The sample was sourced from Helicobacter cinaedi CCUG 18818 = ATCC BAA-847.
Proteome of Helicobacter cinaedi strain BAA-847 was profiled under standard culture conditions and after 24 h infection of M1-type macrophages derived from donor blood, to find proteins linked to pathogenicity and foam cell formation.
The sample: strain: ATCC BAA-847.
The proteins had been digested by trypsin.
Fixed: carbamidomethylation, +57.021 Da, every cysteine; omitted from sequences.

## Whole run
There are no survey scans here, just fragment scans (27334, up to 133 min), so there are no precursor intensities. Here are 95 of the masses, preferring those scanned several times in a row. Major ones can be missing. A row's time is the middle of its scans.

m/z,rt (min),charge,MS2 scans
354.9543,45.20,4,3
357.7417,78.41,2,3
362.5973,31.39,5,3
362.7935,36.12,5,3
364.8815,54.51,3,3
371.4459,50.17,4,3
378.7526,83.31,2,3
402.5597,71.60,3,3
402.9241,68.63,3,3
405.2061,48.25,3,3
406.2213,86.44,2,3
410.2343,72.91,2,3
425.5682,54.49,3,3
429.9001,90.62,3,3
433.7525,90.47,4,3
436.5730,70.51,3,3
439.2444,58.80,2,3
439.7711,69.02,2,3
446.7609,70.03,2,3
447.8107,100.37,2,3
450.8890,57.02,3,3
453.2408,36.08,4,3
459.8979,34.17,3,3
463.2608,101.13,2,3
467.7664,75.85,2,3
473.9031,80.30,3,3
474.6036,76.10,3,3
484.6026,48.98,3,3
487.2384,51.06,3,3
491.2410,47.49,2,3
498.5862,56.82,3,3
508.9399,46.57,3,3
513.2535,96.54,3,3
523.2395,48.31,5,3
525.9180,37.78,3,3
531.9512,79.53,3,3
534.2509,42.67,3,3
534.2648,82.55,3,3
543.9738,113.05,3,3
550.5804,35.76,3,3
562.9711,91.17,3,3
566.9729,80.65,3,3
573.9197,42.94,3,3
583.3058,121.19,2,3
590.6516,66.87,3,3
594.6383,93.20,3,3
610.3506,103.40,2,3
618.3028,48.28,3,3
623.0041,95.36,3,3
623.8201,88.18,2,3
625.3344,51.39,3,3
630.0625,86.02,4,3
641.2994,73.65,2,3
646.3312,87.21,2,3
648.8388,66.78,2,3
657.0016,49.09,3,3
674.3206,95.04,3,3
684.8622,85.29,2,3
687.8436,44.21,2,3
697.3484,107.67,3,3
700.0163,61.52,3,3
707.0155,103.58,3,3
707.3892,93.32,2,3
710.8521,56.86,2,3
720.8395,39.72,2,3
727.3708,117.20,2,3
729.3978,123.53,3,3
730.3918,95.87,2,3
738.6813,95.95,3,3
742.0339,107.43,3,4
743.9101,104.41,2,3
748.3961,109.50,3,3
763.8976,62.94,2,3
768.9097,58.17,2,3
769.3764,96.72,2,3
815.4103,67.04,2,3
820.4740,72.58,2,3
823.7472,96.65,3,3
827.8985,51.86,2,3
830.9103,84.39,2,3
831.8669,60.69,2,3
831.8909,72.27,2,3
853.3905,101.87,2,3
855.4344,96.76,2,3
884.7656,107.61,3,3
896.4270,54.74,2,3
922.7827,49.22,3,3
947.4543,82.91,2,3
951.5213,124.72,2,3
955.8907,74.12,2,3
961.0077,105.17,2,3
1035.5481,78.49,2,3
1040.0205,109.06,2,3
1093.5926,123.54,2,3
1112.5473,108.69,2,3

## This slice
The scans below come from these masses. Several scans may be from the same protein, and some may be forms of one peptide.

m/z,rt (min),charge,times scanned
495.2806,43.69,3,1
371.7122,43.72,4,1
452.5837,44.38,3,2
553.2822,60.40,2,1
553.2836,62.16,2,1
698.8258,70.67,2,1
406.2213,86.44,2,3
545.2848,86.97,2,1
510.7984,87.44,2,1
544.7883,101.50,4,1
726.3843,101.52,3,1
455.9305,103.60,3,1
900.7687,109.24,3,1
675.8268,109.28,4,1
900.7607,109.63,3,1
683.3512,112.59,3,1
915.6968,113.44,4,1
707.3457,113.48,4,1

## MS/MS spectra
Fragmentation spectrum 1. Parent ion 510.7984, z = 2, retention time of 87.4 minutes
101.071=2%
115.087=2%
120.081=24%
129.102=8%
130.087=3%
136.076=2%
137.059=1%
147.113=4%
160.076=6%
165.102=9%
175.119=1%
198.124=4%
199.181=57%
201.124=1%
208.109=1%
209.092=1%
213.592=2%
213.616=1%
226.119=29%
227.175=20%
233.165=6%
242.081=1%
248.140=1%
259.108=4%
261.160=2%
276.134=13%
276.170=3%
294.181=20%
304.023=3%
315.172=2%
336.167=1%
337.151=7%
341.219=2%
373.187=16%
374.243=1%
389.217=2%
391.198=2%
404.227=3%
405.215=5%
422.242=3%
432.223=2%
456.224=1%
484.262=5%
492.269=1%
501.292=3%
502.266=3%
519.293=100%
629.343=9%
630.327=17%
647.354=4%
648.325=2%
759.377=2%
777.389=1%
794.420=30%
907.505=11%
Match: ILFQPQFK [very strong, 99%]
Protein: Uncharacterized protein (HCBAA847_0997, A0AAI8QGY5)
Peaks accounted for: 147.113 y1 | 294.181 y2 | 422.242 y3 | 519.293 y4 | 647.354 y5 | 794.420 y6 | 907.505 y7 | 227.175 b2 | 374.243 b3 | 129.102 y1-18 | 130.087 y1-17 | 276.170 y2-18 | 404.227 y3-18 | 405.215 y3-17 | 502.266 y4-17 | 630.327 y5-17 | 777.389 y6-17 | 199.181 a2 | 198.124 int(QP-28) | 226.119 int(QP) | 233.165 int(LF-28) | 248.140 int(FQ-28) | 261.160 int(LF) | 276.134 int(FQ) | 373.187 int(FQP) | 389.217 int(LFQ) | 101.071 imm Q | 120.081 imm F

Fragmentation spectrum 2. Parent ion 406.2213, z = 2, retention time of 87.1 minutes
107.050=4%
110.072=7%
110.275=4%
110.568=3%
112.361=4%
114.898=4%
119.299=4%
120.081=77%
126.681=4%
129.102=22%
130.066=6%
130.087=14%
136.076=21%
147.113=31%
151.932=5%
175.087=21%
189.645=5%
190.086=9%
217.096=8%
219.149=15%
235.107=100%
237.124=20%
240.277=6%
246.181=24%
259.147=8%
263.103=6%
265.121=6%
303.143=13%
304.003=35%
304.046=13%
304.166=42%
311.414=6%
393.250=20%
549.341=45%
Match: DFGVFVK [strong, 95%]
Protein: Ribosomal protein S1 (rpsA, A0AAI8MLW1)
Peaks accounted for: 147.113 y1 | 246.181 y2 | 393.250 y3 | 549.341 y5 | 263.103 b2 | 129.102 y1-18 | 130.087 y1-17 | 235.107 a2 | 304.166 int(FGV) | 120.081 imm F

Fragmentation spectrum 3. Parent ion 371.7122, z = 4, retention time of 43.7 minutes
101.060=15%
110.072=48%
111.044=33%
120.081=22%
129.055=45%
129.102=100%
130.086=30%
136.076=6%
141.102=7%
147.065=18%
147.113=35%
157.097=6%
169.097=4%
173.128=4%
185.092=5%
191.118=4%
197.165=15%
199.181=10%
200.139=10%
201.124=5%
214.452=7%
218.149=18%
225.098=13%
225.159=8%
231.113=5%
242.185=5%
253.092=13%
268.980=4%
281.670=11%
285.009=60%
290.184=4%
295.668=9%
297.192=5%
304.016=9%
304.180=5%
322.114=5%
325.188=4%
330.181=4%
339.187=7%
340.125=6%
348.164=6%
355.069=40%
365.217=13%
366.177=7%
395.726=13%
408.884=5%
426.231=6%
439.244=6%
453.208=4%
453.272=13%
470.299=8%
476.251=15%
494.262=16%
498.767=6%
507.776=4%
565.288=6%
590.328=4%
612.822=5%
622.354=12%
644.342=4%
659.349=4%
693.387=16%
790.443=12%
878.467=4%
Match: KLLDHSPAKEFAK [very strong, 99%]
Protein: Ribosomal protein S1 (rpsA, A0AAI8MLW1)
Peaks accounted for: 147.113 y1 | 218.149 y2 | 365.217 y3 | 494.262 y4 | 622.354 y5 | 693.387 y6 | 790.443 y7 | 395.726 y7(2+) | 439.244 y8(2+) | 507.776 y9(2+) | 565.288 y10(2+) | 242.185 b2 | 470.299 b4 | 304.180 b5(2+) | 129.102 y1-18 | 130.086 y1-17 | 200.139 y2-18 | 201.124 y2-17 | 476.251 y4-18 | 498.767 y9-18(2+) | 612.822 y11-18(2+) | 225.159 b2-17 | 453.272 b4-17 | 590.328 b5-17 | 295.668 b5-17(2+) | 339.187 b6-17(2+) | 141.102 int(PA-28) | 157.097 int(SP-28) | 169.097 int(PA) | 185.092 int(SP) | 225.098 int(HS) | 253.092 int(DH) | 297.192 int(PAK) | 322.114 int(DHS-18) | 340.125 int(DHS) | 366.177 int(LDH) | 426.231 int(PAKE) | 453.208 int(LDHS) | 644.342 int(PAKEFA) | 110.072 imm H | 120.081 imm F

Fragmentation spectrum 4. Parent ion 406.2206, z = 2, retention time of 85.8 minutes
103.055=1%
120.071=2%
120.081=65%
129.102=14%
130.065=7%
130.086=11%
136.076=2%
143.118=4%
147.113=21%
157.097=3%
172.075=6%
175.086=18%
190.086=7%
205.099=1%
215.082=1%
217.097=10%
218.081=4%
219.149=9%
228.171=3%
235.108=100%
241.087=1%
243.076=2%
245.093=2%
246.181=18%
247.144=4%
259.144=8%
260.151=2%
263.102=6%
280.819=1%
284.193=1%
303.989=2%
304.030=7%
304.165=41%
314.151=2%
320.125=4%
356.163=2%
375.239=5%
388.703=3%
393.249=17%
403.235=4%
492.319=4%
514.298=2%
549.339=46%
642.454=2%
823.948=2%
The same precursor as scan 2. Recurring here: that scan's b2, y1, y2, y3 and y5.
Match: DFGVFVK [very strong, 99%]
Protein: Ribosomal protein S1 (rpsA, A0AAI8MLW1)
Peaks accounted for: 147.113 y1 | 246.181 y2 | 393.249 y3 | 492.319 y4 | 549.339 y5 | 263.102 b2 | 320.125 b3 | 129.102 y1-18 | 130.086 y1-17 | 228.171 y2-18 | 375.239 y3-18 | 245.093 b2-18 | 235.108 a2 | 157.097 int(GV) | 205.099 int(FG) | 219.149 int(VF-28) | 247.144 int(VF) | 304.165 int(FGV) | 403.235 int(GVFV) | 120.081 imm F

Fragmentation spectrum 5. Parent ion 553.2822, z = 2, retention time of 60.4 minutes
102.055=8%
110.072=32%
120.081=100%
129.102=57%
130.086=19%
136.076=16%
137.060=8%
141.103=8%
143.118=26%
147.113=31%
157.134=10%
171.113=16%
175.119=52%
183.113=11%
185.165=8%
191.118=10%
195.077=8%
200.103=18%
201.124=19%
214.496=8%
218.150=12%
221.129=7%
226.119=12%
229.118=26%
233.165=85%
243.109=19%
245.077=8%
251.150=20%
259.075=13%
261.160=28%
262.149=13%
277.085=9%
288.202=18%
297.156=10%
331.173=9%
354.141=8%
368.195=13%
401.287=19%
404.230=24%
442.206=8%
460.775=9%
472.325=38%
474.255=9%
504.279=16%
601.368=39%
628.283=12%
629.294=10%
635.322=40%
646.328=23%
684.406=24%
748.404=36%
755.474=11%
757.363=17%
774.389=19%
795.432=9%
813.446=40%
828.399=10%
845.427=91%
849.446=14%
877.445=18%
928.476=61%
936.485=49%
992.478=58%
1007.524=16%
Match: IDEM(+15.99)EALIR [very strong, 99%]
Protein: Ribosomal protein S1 (rpsA, A0AAI8MLW1)
Peaks accounted for: 175.119 y1 | 288.202 y2 | 401.287 y3 | 472.325 y4 | 601.368 y5 | 748.404 y6 | 877.445 y7 | 992.478 y8 | 229.118 b2 | 684.406 y6-64 | 813.446 y7-64 | 928.476 y8-64 | 201.124 a2 | 102.055 imm E
Looks chimeric with: VASTLMIESR [z=2] - 171.113 b2 | 262.149 y2 | 504.279 y4 | 635.322 y5 | 849.446 y7 | 936.485 y8 | 1007.524 y9

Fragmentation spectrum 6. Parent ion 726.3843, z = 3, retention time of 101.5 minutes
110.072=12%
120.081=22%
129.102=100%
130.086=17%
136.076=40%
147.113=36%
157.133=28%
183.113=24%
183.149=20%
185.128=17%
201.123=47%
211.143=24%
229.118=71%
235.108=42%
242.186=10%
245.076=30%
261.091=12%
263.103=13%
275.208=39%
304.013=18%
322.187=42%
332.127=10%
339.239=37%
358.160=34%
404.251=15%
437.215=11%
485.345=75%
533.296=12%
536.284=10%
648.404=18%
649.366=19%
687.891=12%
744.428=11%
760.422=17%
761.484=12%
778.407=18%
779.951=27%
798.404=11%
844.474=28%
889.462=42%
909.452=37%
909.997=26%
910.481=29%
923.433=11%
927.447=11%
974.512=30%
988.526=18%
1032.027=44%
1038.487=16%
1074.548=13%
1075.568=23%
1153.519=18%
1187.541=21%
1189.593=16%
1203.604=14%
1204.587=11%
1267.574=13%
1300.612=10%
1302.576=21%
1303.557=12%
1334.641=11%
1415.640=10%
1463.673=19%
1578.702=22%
Match: IDEMEALIRNDDIYPLKK isolated at M+1 [very strong, 99%]
Protein: Ribosomal protein S1 (rpsA, A0AAI8MLW1)
Peaks accounted for: 147.113 y1 | 275.208 y2 | 485.345 y4 | 648.404 y5 | 761.484 y6 | 687.891 y11(2+) | 744.428 y12(2+) | 779.951 y13(2+) | 844.474 y14(2+) | 909.997 y15(2+) | 974.512 y16(2+) | 1032.027 y17(2+) | 229.118 b2 | 358.160 b3 | 536.284 b9(2+) | 1300.612 b11 | 1415.640 b12 | 129.102 y1-18 | 130.086 y1-17 | 201.123 a2 | 332.127 int(MEA) | 339.239 int(PLK) | 136.076 imm Y

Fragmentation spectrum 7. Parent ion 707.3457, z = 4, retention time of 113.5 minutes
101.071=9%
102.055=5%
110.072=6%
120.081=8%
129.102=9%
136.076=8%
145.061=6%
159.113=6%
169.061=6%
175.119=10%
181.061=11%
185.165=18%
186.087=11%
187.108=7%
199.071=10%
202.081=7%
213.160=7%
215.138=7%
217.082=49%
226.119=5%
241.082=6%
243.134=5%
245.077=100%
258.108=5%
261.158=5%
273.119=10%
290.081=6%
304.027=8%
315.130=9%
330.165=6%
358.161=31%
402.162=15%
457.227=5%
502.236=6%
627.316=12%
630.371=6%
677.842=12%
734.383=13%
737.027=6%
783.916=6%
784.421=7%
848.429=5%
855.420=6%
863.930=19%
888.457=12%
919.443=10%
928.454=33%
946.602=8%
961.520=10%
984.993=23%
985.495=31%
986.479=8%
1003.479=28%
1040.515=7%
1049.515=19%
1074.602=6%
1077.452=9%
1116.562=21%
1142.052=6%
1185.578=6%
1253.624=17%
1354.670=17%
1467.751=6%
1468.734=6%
Match: DEIVSGQEIECVITHIDEENNKVR [very strong, 99%]
Protein: Ribosomal protein S1 (rpsA, A0AAI8MLW1)
Peaks accounted for: 175.119 y1 | 630.371 y5 | 888.457 y7 | 1003.479 y8 | 1116.562 y9 | 1253.624 y10 | 627.316 y10(2+) | 1354.670 y11 | 677.842 y11(2+) | 1467.751 y12 | 734.383 y12(2+) | 783.916 y13(2+) | 863.930 y14(2+) | 928.454 y15(2+) | 984.993 y16(2+) | 1049.515 y17(2+) | 1142.052 y19(2+) | 1185.578 y20(2+) | 245.077 b2 | 358.161 b3 | 457.227 b4 | 855.420 y14-17(2+) | 919.443 y15-18(2+) | 1040.515 y17-18(2+) | 217.082 a2 | 330.165 a3 | 145.061 int(SG) | 159.113 int(VS-28) | 185.165 int(IV-28) | 186.087 int(GQ) | 187.108 int(VS) | 213.160 int(IV) | 215.138 int(IT) | 243.134 int(EI) | 258.108 int(QE) | 273.119 int(SGQ) | 290.081 int(EC) | 315.130 int(GQE) | 402.162 int(SGQE) | 502.236 int(IECV) | 101.071 imm Q | 102.055 imm E | 110.072 imm H | 784.421 y13(2+) iso1 | 985.495 y16(2+) iso1

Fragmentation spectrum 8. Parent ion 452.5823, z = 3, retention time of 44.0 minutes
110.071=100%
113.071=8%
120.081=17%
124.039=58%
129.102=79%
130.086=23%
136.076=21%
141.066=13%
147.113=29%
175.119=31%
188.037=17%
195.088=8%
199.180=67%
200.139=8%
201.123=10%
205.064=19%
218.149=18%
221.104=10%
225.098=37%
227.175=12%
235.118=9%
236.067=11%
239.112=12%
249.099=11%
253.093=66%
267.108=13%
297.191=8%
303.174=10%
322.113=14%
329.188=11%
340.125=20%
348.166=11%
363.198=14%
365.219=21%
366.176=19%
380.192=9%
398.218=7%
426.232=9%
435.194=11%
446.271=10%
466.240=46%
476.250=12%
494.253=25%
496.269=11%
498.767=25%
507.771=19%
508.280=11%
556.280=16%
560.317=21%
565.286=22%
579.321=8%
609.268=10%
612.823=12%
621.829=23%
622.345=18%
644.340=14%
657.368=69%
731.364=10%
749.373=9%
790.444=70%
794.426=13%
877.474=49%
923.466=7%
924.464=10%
Relative to scan 3, this peptide measures about 128.09 Da lighter. The peaks in common include that scan's y1, y2, y3, y4, y5, y7, y9(2+) and y10(2+).
Match: LLDHSPAKEFAK [very strong, 99%]
Protein: Ribosomal protein S1 (rpsA, A0AAI8MLW1)
Peaks accounted for: 147.113 y1 | 218.149 y2 | 365.219 y3 | 494.253 y4 | 622.345 y5 | 790.444 y7 | 877.474 y8 | 507.771 y9(2+) | 565.286 y10(2+) | 621.829 y11(2+) | 227.175 b2 | 496.269 b9(2+) | 129.102 y1-18 | 130.086 y1-17 | 200.139 y2-18 | 201.123 y2-17 | 476.250 y4-18 | 498.767 y9-18(2+) | 556.280 y10-18(2+) | 612.823 y11-18(2+) | 199.180 a2 | 225.098 int(HS) | 253.093 int(DH) | 297.191 int(PAK) | 322.113 int(DHS-18) | 340.125 int(DHS) | 366.176 int(LDH) | 426.232 int(PAKE) | 644.340 int(PAKEFA) | 110.071 imm H | 120.081 imm F
Looks chimeric with: GM(+15.99)IIEHPNSAIR [z=3] - 175.119 y1 | 205.064 b2 | 446.271 y4 | 560.317 y5 | 657.368 y6 | 794.426 y7 | 923.466 y8

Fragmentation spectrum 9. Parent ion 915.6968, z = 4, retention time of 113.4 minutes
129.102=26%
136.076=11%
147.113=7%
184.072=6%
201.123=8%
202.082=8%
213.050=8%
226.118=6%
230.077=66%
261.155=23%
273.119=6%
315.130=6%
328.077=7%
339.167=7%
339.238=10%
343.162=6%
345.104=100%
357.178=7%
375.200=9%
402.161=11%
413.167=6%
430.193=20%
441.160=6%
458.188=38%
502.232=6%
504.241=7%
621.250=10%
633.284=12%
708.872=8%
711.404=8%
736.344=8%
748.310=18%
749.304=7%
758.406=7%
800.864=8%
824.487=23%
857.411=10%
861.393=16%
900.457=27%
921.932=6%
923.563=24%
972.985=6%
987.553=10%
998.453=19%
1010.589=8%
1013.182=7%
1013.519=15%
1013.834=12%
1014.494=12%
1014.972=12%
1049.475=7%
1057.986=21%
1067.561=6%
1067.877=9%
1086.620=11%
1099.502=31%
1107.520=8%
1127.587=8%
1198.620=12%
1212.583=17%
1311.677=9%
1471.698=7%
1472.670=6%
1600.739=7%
Match: NDDIYPLKKDEIVSGQEIECVITHIDEENNK isolated at M+2 [very strong, 99%]
Protein: Ribosomal protein S1 (rpsA, A0AAI8MLW1)
Peaks accounted for: 147.113 y1 | 261.155 y2 | 375.200 y3 | 504.241 y4 | 633.284 y5 | 748.310 y6 | 861.393 y7 | 998.453 y8 | 1099.502 y9 | 1212.583 y10 | 736.344 y12(2+) | 1600.739 y13 | 800.864 y13(2+) | 857.411 y14(2+) | 921.932 y15(2+) | 1057.986 y18(2+) | 1107.520 y19(2+) | 1013.182 y26(3+) | 230.077 b2 | 345.104 b3 | 458.188 b4 | 621.250 b5 | 972.985 b17(2+) | 129.102 y1-18 | 1049.475 y18-17(2+) | 213.050 b2-17 | 328.077 b3-17 | 441.160 b4-17 | 202.082 a2 | 430.193 a4 | 273.119 int(SGQ) | 315.130 int(GQE) | 339.238 int(PLK) | 402.161 int(SGQE) | 502.232 int(IECV) | 711.404 int(PLKKDE) | 136.076 imm Y | 1013.519 y26(3+) iso1

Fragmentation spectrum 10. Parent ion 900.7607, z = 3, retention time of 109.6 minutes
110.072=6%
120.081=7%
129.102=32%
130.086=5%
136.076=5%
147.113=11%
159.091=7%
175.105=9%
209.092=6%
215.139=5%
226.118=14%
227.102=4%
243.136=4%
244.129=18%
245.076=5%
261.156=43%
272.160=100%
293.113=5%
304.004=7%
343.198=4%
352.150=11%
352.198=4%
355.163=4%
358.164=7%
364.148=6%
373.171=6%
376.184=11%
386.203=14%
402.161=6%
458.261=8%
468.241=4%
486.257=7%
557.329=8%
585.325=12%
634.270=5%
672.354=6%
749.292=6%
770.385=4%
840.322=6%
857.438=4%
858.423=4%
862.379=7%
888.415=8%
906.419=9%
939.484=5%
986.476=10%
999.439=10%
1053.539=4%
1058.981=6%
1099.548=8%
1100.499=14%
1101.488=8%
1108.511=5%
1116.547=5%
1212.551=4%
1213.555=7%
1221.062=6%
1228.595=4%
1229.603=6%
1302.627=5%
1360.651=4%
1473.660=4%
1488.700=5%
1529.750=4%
Match: KDEIVSGQEIECVITHIDEEN(+0.98)NK [strong, 95%]; KDEIVSGQEIECVITHIDEENN(+0.98)K [very weak, 5%]
The doubt is over which residue is modified.
Protein: Ribosomal protein S1 (rpsA, A0AAI8MLW1)
Peaks accounted for under the best match: 147.113 y1 | 261.156 y2 | 376.184 y3 | 634.270 y5 | 749.292 y6 | 862.379 y7 | 999.439 y8 | 1100.499 y9 | 1213.555 y10 | 244.129 b2 | 373.171 b3 | 486.257 b4 | 585.325 b5 | 672.354 b6 | 857.438 b8 | 986.476 b9 | 1099.548 b10 | 1228.595 b11 | 129.102 y1-18 | 130.086 y1-17 | 226.118 b2-18 | 227.102 b2-17 | 355.163 b3-18 | 468.241 b4-18 | 458.261 a4 | 557.329 a5 | 352.198 int(ITH) | 358.164 int(DEI) | 402.161 int(SGQE) | 110.072 imm H | 1229.603 b11 iso1

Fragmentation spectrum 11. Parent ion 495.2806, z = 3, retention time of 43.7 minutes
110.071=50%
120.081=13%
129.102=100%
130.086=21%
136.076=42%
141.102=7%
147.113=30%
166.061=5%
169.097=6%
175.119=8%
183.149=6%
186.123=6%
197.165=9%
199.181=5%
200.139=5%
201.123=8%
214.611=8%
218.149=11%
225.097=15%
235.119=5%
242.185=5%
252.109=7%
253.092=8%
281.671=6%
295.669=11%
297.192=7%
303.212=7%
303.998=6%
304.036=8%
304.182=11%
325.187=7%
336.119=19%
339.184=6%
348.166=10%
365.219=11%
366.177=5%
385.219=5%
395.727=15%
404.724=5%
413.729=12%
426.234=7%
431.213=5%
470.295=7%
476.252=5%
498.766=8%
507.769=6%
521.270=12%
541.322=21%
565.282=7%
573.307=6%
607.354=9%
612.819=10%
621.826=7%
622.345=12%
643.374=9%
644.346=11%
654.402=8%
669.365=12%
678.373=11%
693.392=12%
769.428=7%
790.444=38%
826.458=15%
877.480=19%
The same neutral mass as scan 3, in a different charge state and at about the same time. The peaks in common include that scan's y2, y3, y5, y6, y7, y7(2+), y9(2+) and y10(2+).
Match: KLLDHSPAKEFAK [very strong, 99%]
Protein: Ribosomal protein S1 (rpsA, A0AAI8MLW1)
Peaks accounted for: 147.113 y1 | 218.149 y2 | 365.219 y3 | 622.345 y5 | 693.392 y6 | 790.444 y7 | 395.727 y7(2+) | 877.480 y8 | 507.769 y9(2+) | 565.282 y10(2+) | 621.826 y11(2+) | 678.373 y12(2+) | 242.185 b2 | 470.295 b4 | 607.354 b5 | 304.182 b5(2+) | 669.365 b12(2+) | 129.102 y1-18 | 130.086 y1-17 | 200.139 y2-18 | 201.123 y2-17 | 476.252 y4-18 | 498.766 y9-18(2+) | 612.819 y11-18(2+) | 295.669 b5-17(2+) | 339.184 b6-17(2+) | 141.102 int(PA-28) | 169.097 int(PA) | 225.097 int(HS) | 253.092 int(DH) | 297.192 int(PAK) | 366.177 int(LDH) | 426.234 int(PAKE) | 573.307 int(PAKEF) | 110.071 imm H | 120.081 imm F

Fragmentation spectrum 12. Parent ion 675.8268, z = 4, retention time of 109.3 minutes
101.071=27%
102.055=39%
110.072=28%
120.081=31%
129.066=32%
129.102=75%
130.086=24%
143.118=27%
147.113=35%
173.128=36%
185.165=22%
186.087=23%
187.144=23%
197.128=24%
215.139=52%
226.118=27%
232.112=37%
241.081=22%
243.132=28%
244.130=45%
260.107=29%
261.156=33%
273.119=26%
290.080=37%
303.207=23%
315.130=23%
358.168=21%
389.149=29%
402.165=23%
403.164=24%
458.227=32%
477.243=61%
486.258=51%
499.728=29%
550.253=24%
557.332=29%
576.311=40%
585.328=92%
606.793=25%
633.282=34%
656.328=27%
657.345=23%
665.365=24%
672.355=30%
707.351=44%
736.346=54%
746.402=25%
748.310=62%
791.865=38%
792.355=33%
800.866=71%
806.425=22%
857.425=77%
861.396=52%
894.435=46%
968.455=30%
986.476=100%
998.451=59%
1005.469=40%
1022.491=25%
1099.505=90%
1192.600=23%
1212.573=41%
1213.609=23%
Match: KDEIVSGQEIECVITHIDEENNK isolated at M+1 [very strong, 99%]
Protein: Ribosomal protein S1 (rpsA, A0AAI8MLW1)
Peaks accounted for: 147.113 y1 | 261.156 y2 | 633.282 y5 | 748.310 y6 | 861.396 y7 | 998.451 y8 | 499.728 y8(2+) | 1099.505 y9 | 550.253 y9(2+) | 1212.573 y10 | 606.793 y10(2+) | 656.328 y11(2+) | 736.346 y12(2+) | 800.866 y13(2+) | 244.130 b2 | 486.258 b4 | 585.328 b5 | 672.355 b6 | 857.425 b8 | 986.476 b9 | 129.102 y1-18 | 130.086 y1-17 | 358.168 y3-17 | 791.865 y13-18(2+) | 792.355 y13-17(2+) | 1005.469 y17-18(2+) | 226.118 b2-18 | 968.455 b9-18 | 557.332 a5 | 186.087 int(GQ) | 187.144 int(IT-28) | 197.128 int(IT-18) | 215.139 int(IT) | 232.112 int(CV-28) | 243.132 int(EI) | 260.107 int(CV) | 273.119 int(SGQ) | 290.080 int(EC) | 315.130 int(GQE) | 389.149 int(ECV) | 403.164 int(IEC) | 101.071 imm Q | 102.055 imm E | 110.072 imm H

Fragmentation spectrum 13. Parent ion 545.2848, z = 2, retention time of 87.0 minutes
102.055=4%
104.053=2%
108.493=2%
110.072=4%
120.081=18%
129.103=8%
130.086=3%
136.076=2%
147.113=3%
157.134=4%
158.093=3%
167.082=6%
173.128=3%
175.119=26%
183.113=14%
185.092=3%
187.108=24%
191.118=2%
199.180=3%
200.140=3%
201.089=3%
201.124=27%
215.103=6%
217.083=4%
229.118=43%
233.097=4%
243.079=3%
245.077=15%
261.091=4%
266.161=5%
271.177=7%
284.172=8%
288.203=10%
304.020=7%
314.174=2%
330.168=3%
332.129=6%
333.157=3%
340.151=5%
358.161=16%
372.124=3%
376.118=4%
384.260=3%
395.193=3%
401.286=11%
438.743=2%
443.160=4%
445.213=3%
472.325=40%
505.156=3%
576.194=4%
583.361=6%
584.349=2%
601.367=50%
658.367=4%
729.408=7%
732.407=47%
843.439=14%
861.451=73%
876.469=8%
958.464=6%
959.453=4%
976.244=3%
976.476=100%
Against scan 5, the neutral mass is about 15.99 Da lighter. Shared peaks include scan 5's b2, y1, y2, y3, y4 and y5. Shifted by that mass: that scan's y6 to 732.407, y7 to 861.451, y8 to 976.476.
Match: IDEMEALIR [very strong, 99%]
Protein: Ribosomal protein S1 (rpsA, A0AAI8MLW1)
Peaks accounted for: 175.119 y1 | 288.203 y2 | 401.286 y3 | 472.325 y4 | 601.367 y5 | 732.407 y6 | 861.451 y7 | 976.476 y8 | 229.118 b2 | 358.161 b3 | 158.093 y1-17 | 271.177 y2-17 | 384.260 y3-17 | 583.361 y5-18 | 843.439 y7-18 | 958.464 y8-18 | 959.453 y8-17 | 340.151 b3-18 | 201.124 a2 | 330.168 a3 | 201.089 int(EA) | 217.083 int(DE-28) | 233.097 int(EM-28) | 243.079 int(EM-18) | 245.077 int(DE) | 261.091 int(EM) | 332.129 int(MEA) | 376.118 int(DEM) | 445.213 int(MEAL) | 505.156 int(DEME) | 102.055 imm E | 104.053 imm M

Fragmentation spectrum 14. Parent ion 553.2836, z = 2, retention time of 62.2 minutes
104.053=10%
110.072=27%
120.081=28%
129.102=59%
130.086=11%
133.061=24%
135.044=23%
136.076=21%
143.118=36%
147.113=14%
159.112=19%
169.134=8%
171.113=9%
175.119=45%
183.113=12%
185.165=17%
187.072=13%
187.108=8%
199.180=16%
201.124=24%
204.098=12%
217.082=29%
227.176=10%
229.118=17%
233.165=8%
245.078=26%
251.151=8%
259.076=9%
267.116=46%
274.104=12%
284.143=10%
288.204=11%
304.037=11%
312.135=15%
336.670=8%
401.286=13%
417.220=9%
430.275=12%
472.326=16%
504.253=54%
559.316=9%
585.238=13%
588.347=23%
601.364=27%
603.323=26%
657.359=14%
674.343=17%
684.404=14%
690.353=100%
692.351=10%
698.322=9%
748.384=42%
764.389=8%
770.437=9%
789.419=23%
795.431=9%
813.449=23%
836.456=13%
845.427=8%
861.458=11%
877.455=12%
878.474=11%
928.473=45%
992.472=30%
Same precursor as scan 5, but 2 min later. The peaks in common include that scan's b2, y1, y2, y3, y4, y5, y7 and y8.
Match: IDEM(+15.99)EALIR [very strong, 99%]
Protein: Ribosomal protein S1 (rpsA, A0AAI8MLW1)
Peaks accounted for: 175.119 y1 | 288.204 y2 | 401.286 y3 | 472.326 y4 | 601.364 y5 | 877.455 y7 | 992.472 y8 | 229.118 b2 | 684.404 y6-64 | 813.449 y7-64 | 928.473 y8-64 | 201.124 a2 | 104.053 imm M

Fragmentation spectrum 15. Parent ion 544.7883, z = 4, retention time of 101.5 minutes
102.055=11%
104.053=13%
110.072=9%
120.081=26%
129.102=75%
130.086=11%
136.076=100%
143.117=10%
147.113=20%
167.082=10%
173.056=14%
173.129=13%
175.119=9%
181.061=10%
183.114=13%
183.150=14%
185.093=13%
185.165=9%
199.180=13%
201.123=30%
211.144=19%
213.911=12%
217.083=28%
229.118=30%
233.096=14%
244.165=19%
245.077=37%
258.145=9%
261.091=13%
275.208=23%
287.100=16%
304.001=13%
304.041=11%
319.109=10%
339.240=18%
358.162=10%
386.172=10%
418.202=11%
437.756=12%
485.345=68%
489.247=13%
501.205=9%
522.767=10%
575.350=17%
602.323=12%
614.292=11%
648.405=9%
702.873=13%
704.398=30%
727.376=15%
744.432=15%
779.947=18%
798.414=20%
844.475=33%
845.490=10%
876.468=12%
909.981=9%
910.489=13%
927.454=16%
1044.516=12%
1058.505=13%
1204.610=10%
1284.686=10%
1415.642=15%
Match: IDEMEALIRNDDIYPLKK [very strong, 99%]
Protein: Ribosomal protein S1 (rpsA, A0AAI8MLW1)
Peaks accounted for: 147.113 y1 | 275.208 y2 | 485.345 y4 | 648.405 y5 | 744.432 y12(2+) | 779.947 y13(2+) | 844.475 y14(2+) | 909.981 y15(2+) | 229.118 b2 | 358.162 b3 | 1415.642 b12 | 129.102 y1-18 | 130.086 y1-17 | 201.123 a2 | 339.240 int(PLK) | 501.205 int(RNDD) | 102.055 imm E | 104.053 imm M | 136.076 imm Y | 910.489 y15(2+) iso1

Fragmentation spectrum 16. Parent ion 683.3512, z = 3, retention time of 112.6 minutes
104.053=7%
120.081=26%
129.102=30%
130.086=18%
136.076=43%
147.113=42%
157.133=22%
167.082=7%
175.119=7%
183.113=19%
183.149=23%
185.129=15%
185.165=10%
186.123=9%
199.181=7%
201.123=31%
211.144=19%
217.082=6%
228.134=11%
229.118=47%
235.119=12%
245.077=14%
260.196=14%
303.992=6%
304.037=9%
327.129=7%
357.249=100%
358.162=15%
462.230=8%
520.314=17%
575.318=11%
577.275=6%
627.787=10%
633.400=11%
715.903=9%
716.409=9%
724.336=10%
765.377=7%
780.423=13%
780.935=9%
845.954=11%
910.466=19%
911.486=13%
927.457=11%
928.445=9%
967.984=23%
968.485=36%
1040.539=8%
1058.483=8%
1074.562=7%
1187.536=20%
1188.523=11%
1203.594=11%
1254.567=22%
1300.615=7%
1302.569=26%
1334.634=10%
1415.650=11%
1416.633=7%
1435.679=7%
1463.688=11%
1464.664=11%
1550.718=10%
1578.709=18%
Relative to scan 15, this peptide measures about 128.09 Da lighter. Shared peaks include that scan's b2, b3, b12 and y1. Shifted by that mass, divided by the ion's charge: scan 15's y4 to 357.249 (y3 here), y5 to 520.314 (y4 here), y13(2+) to 715.903 (y12(2+) here), y14(2+) to 780.423 (y13(2+) here), y15(2+) to 845.954 (y14(2+) here).
Match: IDEMEALIRNDDIYPLK [very strong, 99%]
Protein: Ribosomal protein S1 (rpsA, A0AAI8MLW1)
Peaks accounted for: 147.113 y1 | 260.196 y2 | 357.249 y3 | 520.314 y4 | 633.400 y5 | 715.903 y12(2+) | 780.423 y13(2+) | 845.954 y14(2+) | 910.466 y15(2+) | 967.984 y16(2+) | 229.118 b2 | 358.162 b3 | 1300.615 b11 | 1415.650 b12 | 129.102 y1-18 | 130.086 y1-17 | 201.123 a2 | 157.133 int(AL-28) | 183.149 int(PL-28) | 185.129 int(AL) | 211.144 int(PL) | 217.082 int(DE-28) | 245.077 int(DE) | 104.053 imm M | 136.076 imm Y | 716.409 y12(2+) iso1 | 968.485 y16(2+) iso1

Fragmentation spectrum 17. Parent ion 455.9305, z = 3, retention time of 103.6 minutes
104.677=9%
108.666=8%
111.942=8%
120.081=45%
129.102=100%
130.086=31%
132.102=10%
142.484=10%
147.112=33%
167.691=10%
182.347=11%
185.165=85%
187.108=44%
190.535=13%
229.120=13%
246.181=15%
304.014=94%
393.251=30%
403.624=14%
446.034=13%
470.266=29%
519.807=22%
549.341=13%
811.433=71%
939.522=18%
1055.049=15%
Against scan 2, the neutral mass is about 554.34 Da heavier. Shared peaks include that scan's y1, y2, y3 and y5.
Match: VIDVKDFGVFVK [very strong, 99%]
Protein: Ribosomal protein S1 (rpsA, A0AAI8MLW1)
Peaks accounted for: 147.112 y1 | 246.181 y2 | 393.251 y3 | 549.341 y5 | 811.433 y7 | 939.522 y8 | 470.266 y8(2+) | 519.807 y9(2+) | 129.102 y1-18 | 130.086 y1-17 | 185.165 a2 | 229.120 int(ID) | 120.081 imm F

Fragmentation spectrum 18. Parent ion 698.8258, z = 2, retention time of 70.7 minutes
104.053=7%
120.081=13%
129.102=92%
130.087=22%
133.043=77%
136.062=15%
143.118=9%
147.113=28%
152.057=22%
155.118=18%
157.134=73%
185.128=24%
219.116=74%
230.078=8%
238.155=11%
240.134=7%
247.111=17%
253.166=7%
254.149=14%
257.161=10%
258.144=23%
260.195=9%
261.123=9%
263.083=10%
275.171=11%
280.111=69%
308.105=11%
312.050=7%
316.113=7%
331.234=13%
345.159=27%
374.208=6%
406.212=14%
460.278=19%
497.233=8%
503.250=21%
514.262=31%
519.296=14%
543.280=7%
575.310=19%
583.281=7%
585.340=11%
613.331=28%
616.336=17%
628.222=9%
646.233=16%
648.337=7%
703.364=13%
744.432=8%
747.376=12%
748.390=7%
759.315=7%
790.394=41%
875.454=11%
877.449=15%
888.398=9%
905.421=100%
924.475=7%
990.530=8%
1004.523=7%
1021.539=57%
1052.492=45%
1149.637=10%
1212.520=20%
Match: no peptide assigned

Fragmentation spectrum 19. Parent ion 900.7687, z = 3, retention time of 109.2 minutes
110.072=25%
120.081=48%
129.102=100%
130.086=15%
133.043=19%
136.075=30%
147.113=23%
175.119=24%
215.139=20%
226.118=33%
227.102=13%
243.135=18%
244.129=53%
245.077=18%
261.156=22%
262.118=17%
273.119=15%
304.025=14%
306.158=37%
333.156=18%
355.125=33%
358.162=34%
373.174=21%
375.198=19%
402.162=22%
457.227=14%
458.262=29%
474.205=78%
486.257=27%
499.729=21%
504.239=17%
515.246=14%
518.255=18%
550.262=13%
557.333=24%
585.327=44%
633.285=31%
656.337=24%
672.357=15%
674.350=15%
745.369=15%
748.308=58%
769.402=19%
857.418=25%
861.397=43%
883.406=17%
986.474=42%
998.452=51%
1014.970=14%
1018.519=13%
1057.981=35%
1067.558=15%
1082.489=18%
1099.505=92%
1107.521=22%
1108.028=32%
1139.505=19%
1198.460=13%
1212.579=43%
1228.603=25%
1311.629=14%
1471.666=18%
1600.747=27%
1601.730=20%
Match: KDEIVSGQEIECVITHIDEENNK isolated at M+1 [very strong, 99%]
Protein: Ribosomal protein S1 (rpsA, A0AAI8MLW1)
Peaks accounted for: 147.113 y1 | 261.156 y2 | 375.198 y3 | 504.239 y4 | 633.285 y5 | 748.308 y6 | 861.397 y7 | 998.452 y8 | 499.729 y8(2+) | 1099.505 y9 | 550.262 y9(2+) | 1212.579 y10 | 1311.629 y11 | 656.337 y11(2+) | 1471.666 y12 | 1600.747 y13 | 857.418 y14(2+) | 1057.981 y18(2+) | 1107.521 y19(2+) | 244.129 b2 | 373.174 b3 | 486.257 b4 | 585.327 b5 | 672.357 b6 | 986.474 b9 | 1228.603 b11 | 129.102 y1-18 | 130.086 y1-17 | 1082.489 y9-17 | 226.118 b2-18 | 227.102 b2-17 | 458.262 a4 | 557.333 a5 | 215.139 int(IT) | 243.135 int(EI) | 245.077 int(DE) | 273.119 int(SGQ) | 358.162 int(DEI) | 402.162 int(SGQE) | 457.227 int(DEIV) | 110.072 imm H | 133.043 imm C(cam) | 1108.028 y19(2+) iso1

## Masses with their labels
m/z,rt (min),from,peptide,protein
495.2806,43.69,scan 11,KLLDHSPAKEFAK,rpsA
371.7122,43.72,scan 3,KLLDHSPAKEFAK,rpsA
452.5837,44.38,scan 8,LLDHSPAKEFAK,rpsA
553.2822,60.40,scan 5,IDEM(+15.99)EALIR,rpsA
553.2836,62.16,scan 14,IDEM(+15.99)EALIR,rpsA
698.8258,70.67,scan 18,unknown,-
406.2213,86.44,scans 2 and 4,DFGVFVK,rpsA
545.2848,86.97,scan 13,IDEMEALIR,rpsA
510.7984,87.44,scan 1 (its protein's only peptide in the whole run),ILFQPQFK,Uncharacterized protein (A0AAI8QGY5) (rests on one peptide)
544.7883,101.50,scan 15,IDEMEALIRNDDIYPLKK,rpsA
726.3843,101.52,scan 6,IDEMEALIRNDDIYPLKK isolated at M+1,rpsA
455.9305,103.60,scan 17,VIDVKDFGVFVK,rpsA
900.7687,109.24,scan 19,KDEIVSGQEIECVITHIDEENNK isolated at M+1,rpsA
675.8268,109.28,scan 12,KDEIVSGQEIECVITHIDEENNK isolated at M+1,rpsA
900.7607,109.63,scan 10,KDEIVSGQEIECVITHIDEEN(+0.98)NK (site uncertain),rpsA
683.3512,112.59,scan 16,IDEMEALIRNDDIYPLK,rpsA
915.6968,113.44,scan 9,NDDIYPLKKDEIVSGQEIECVITHIDEENNK isolated at M+2,rpsA
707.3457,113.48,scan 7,DEIVSGQEIECVITHIDEENNKVR,rpsA

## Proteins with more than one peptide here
- Scans 2, 3, 4, 5, 6, 7, 8, 9, 10, 11, 12, 13, 14, 15, 16, 17 and 19: 10 peptides of Ribosomal protein S1 (rpsA, A0AAI8MLW1). These scans cover residues 439-451 and 463-516 of its 550 residues.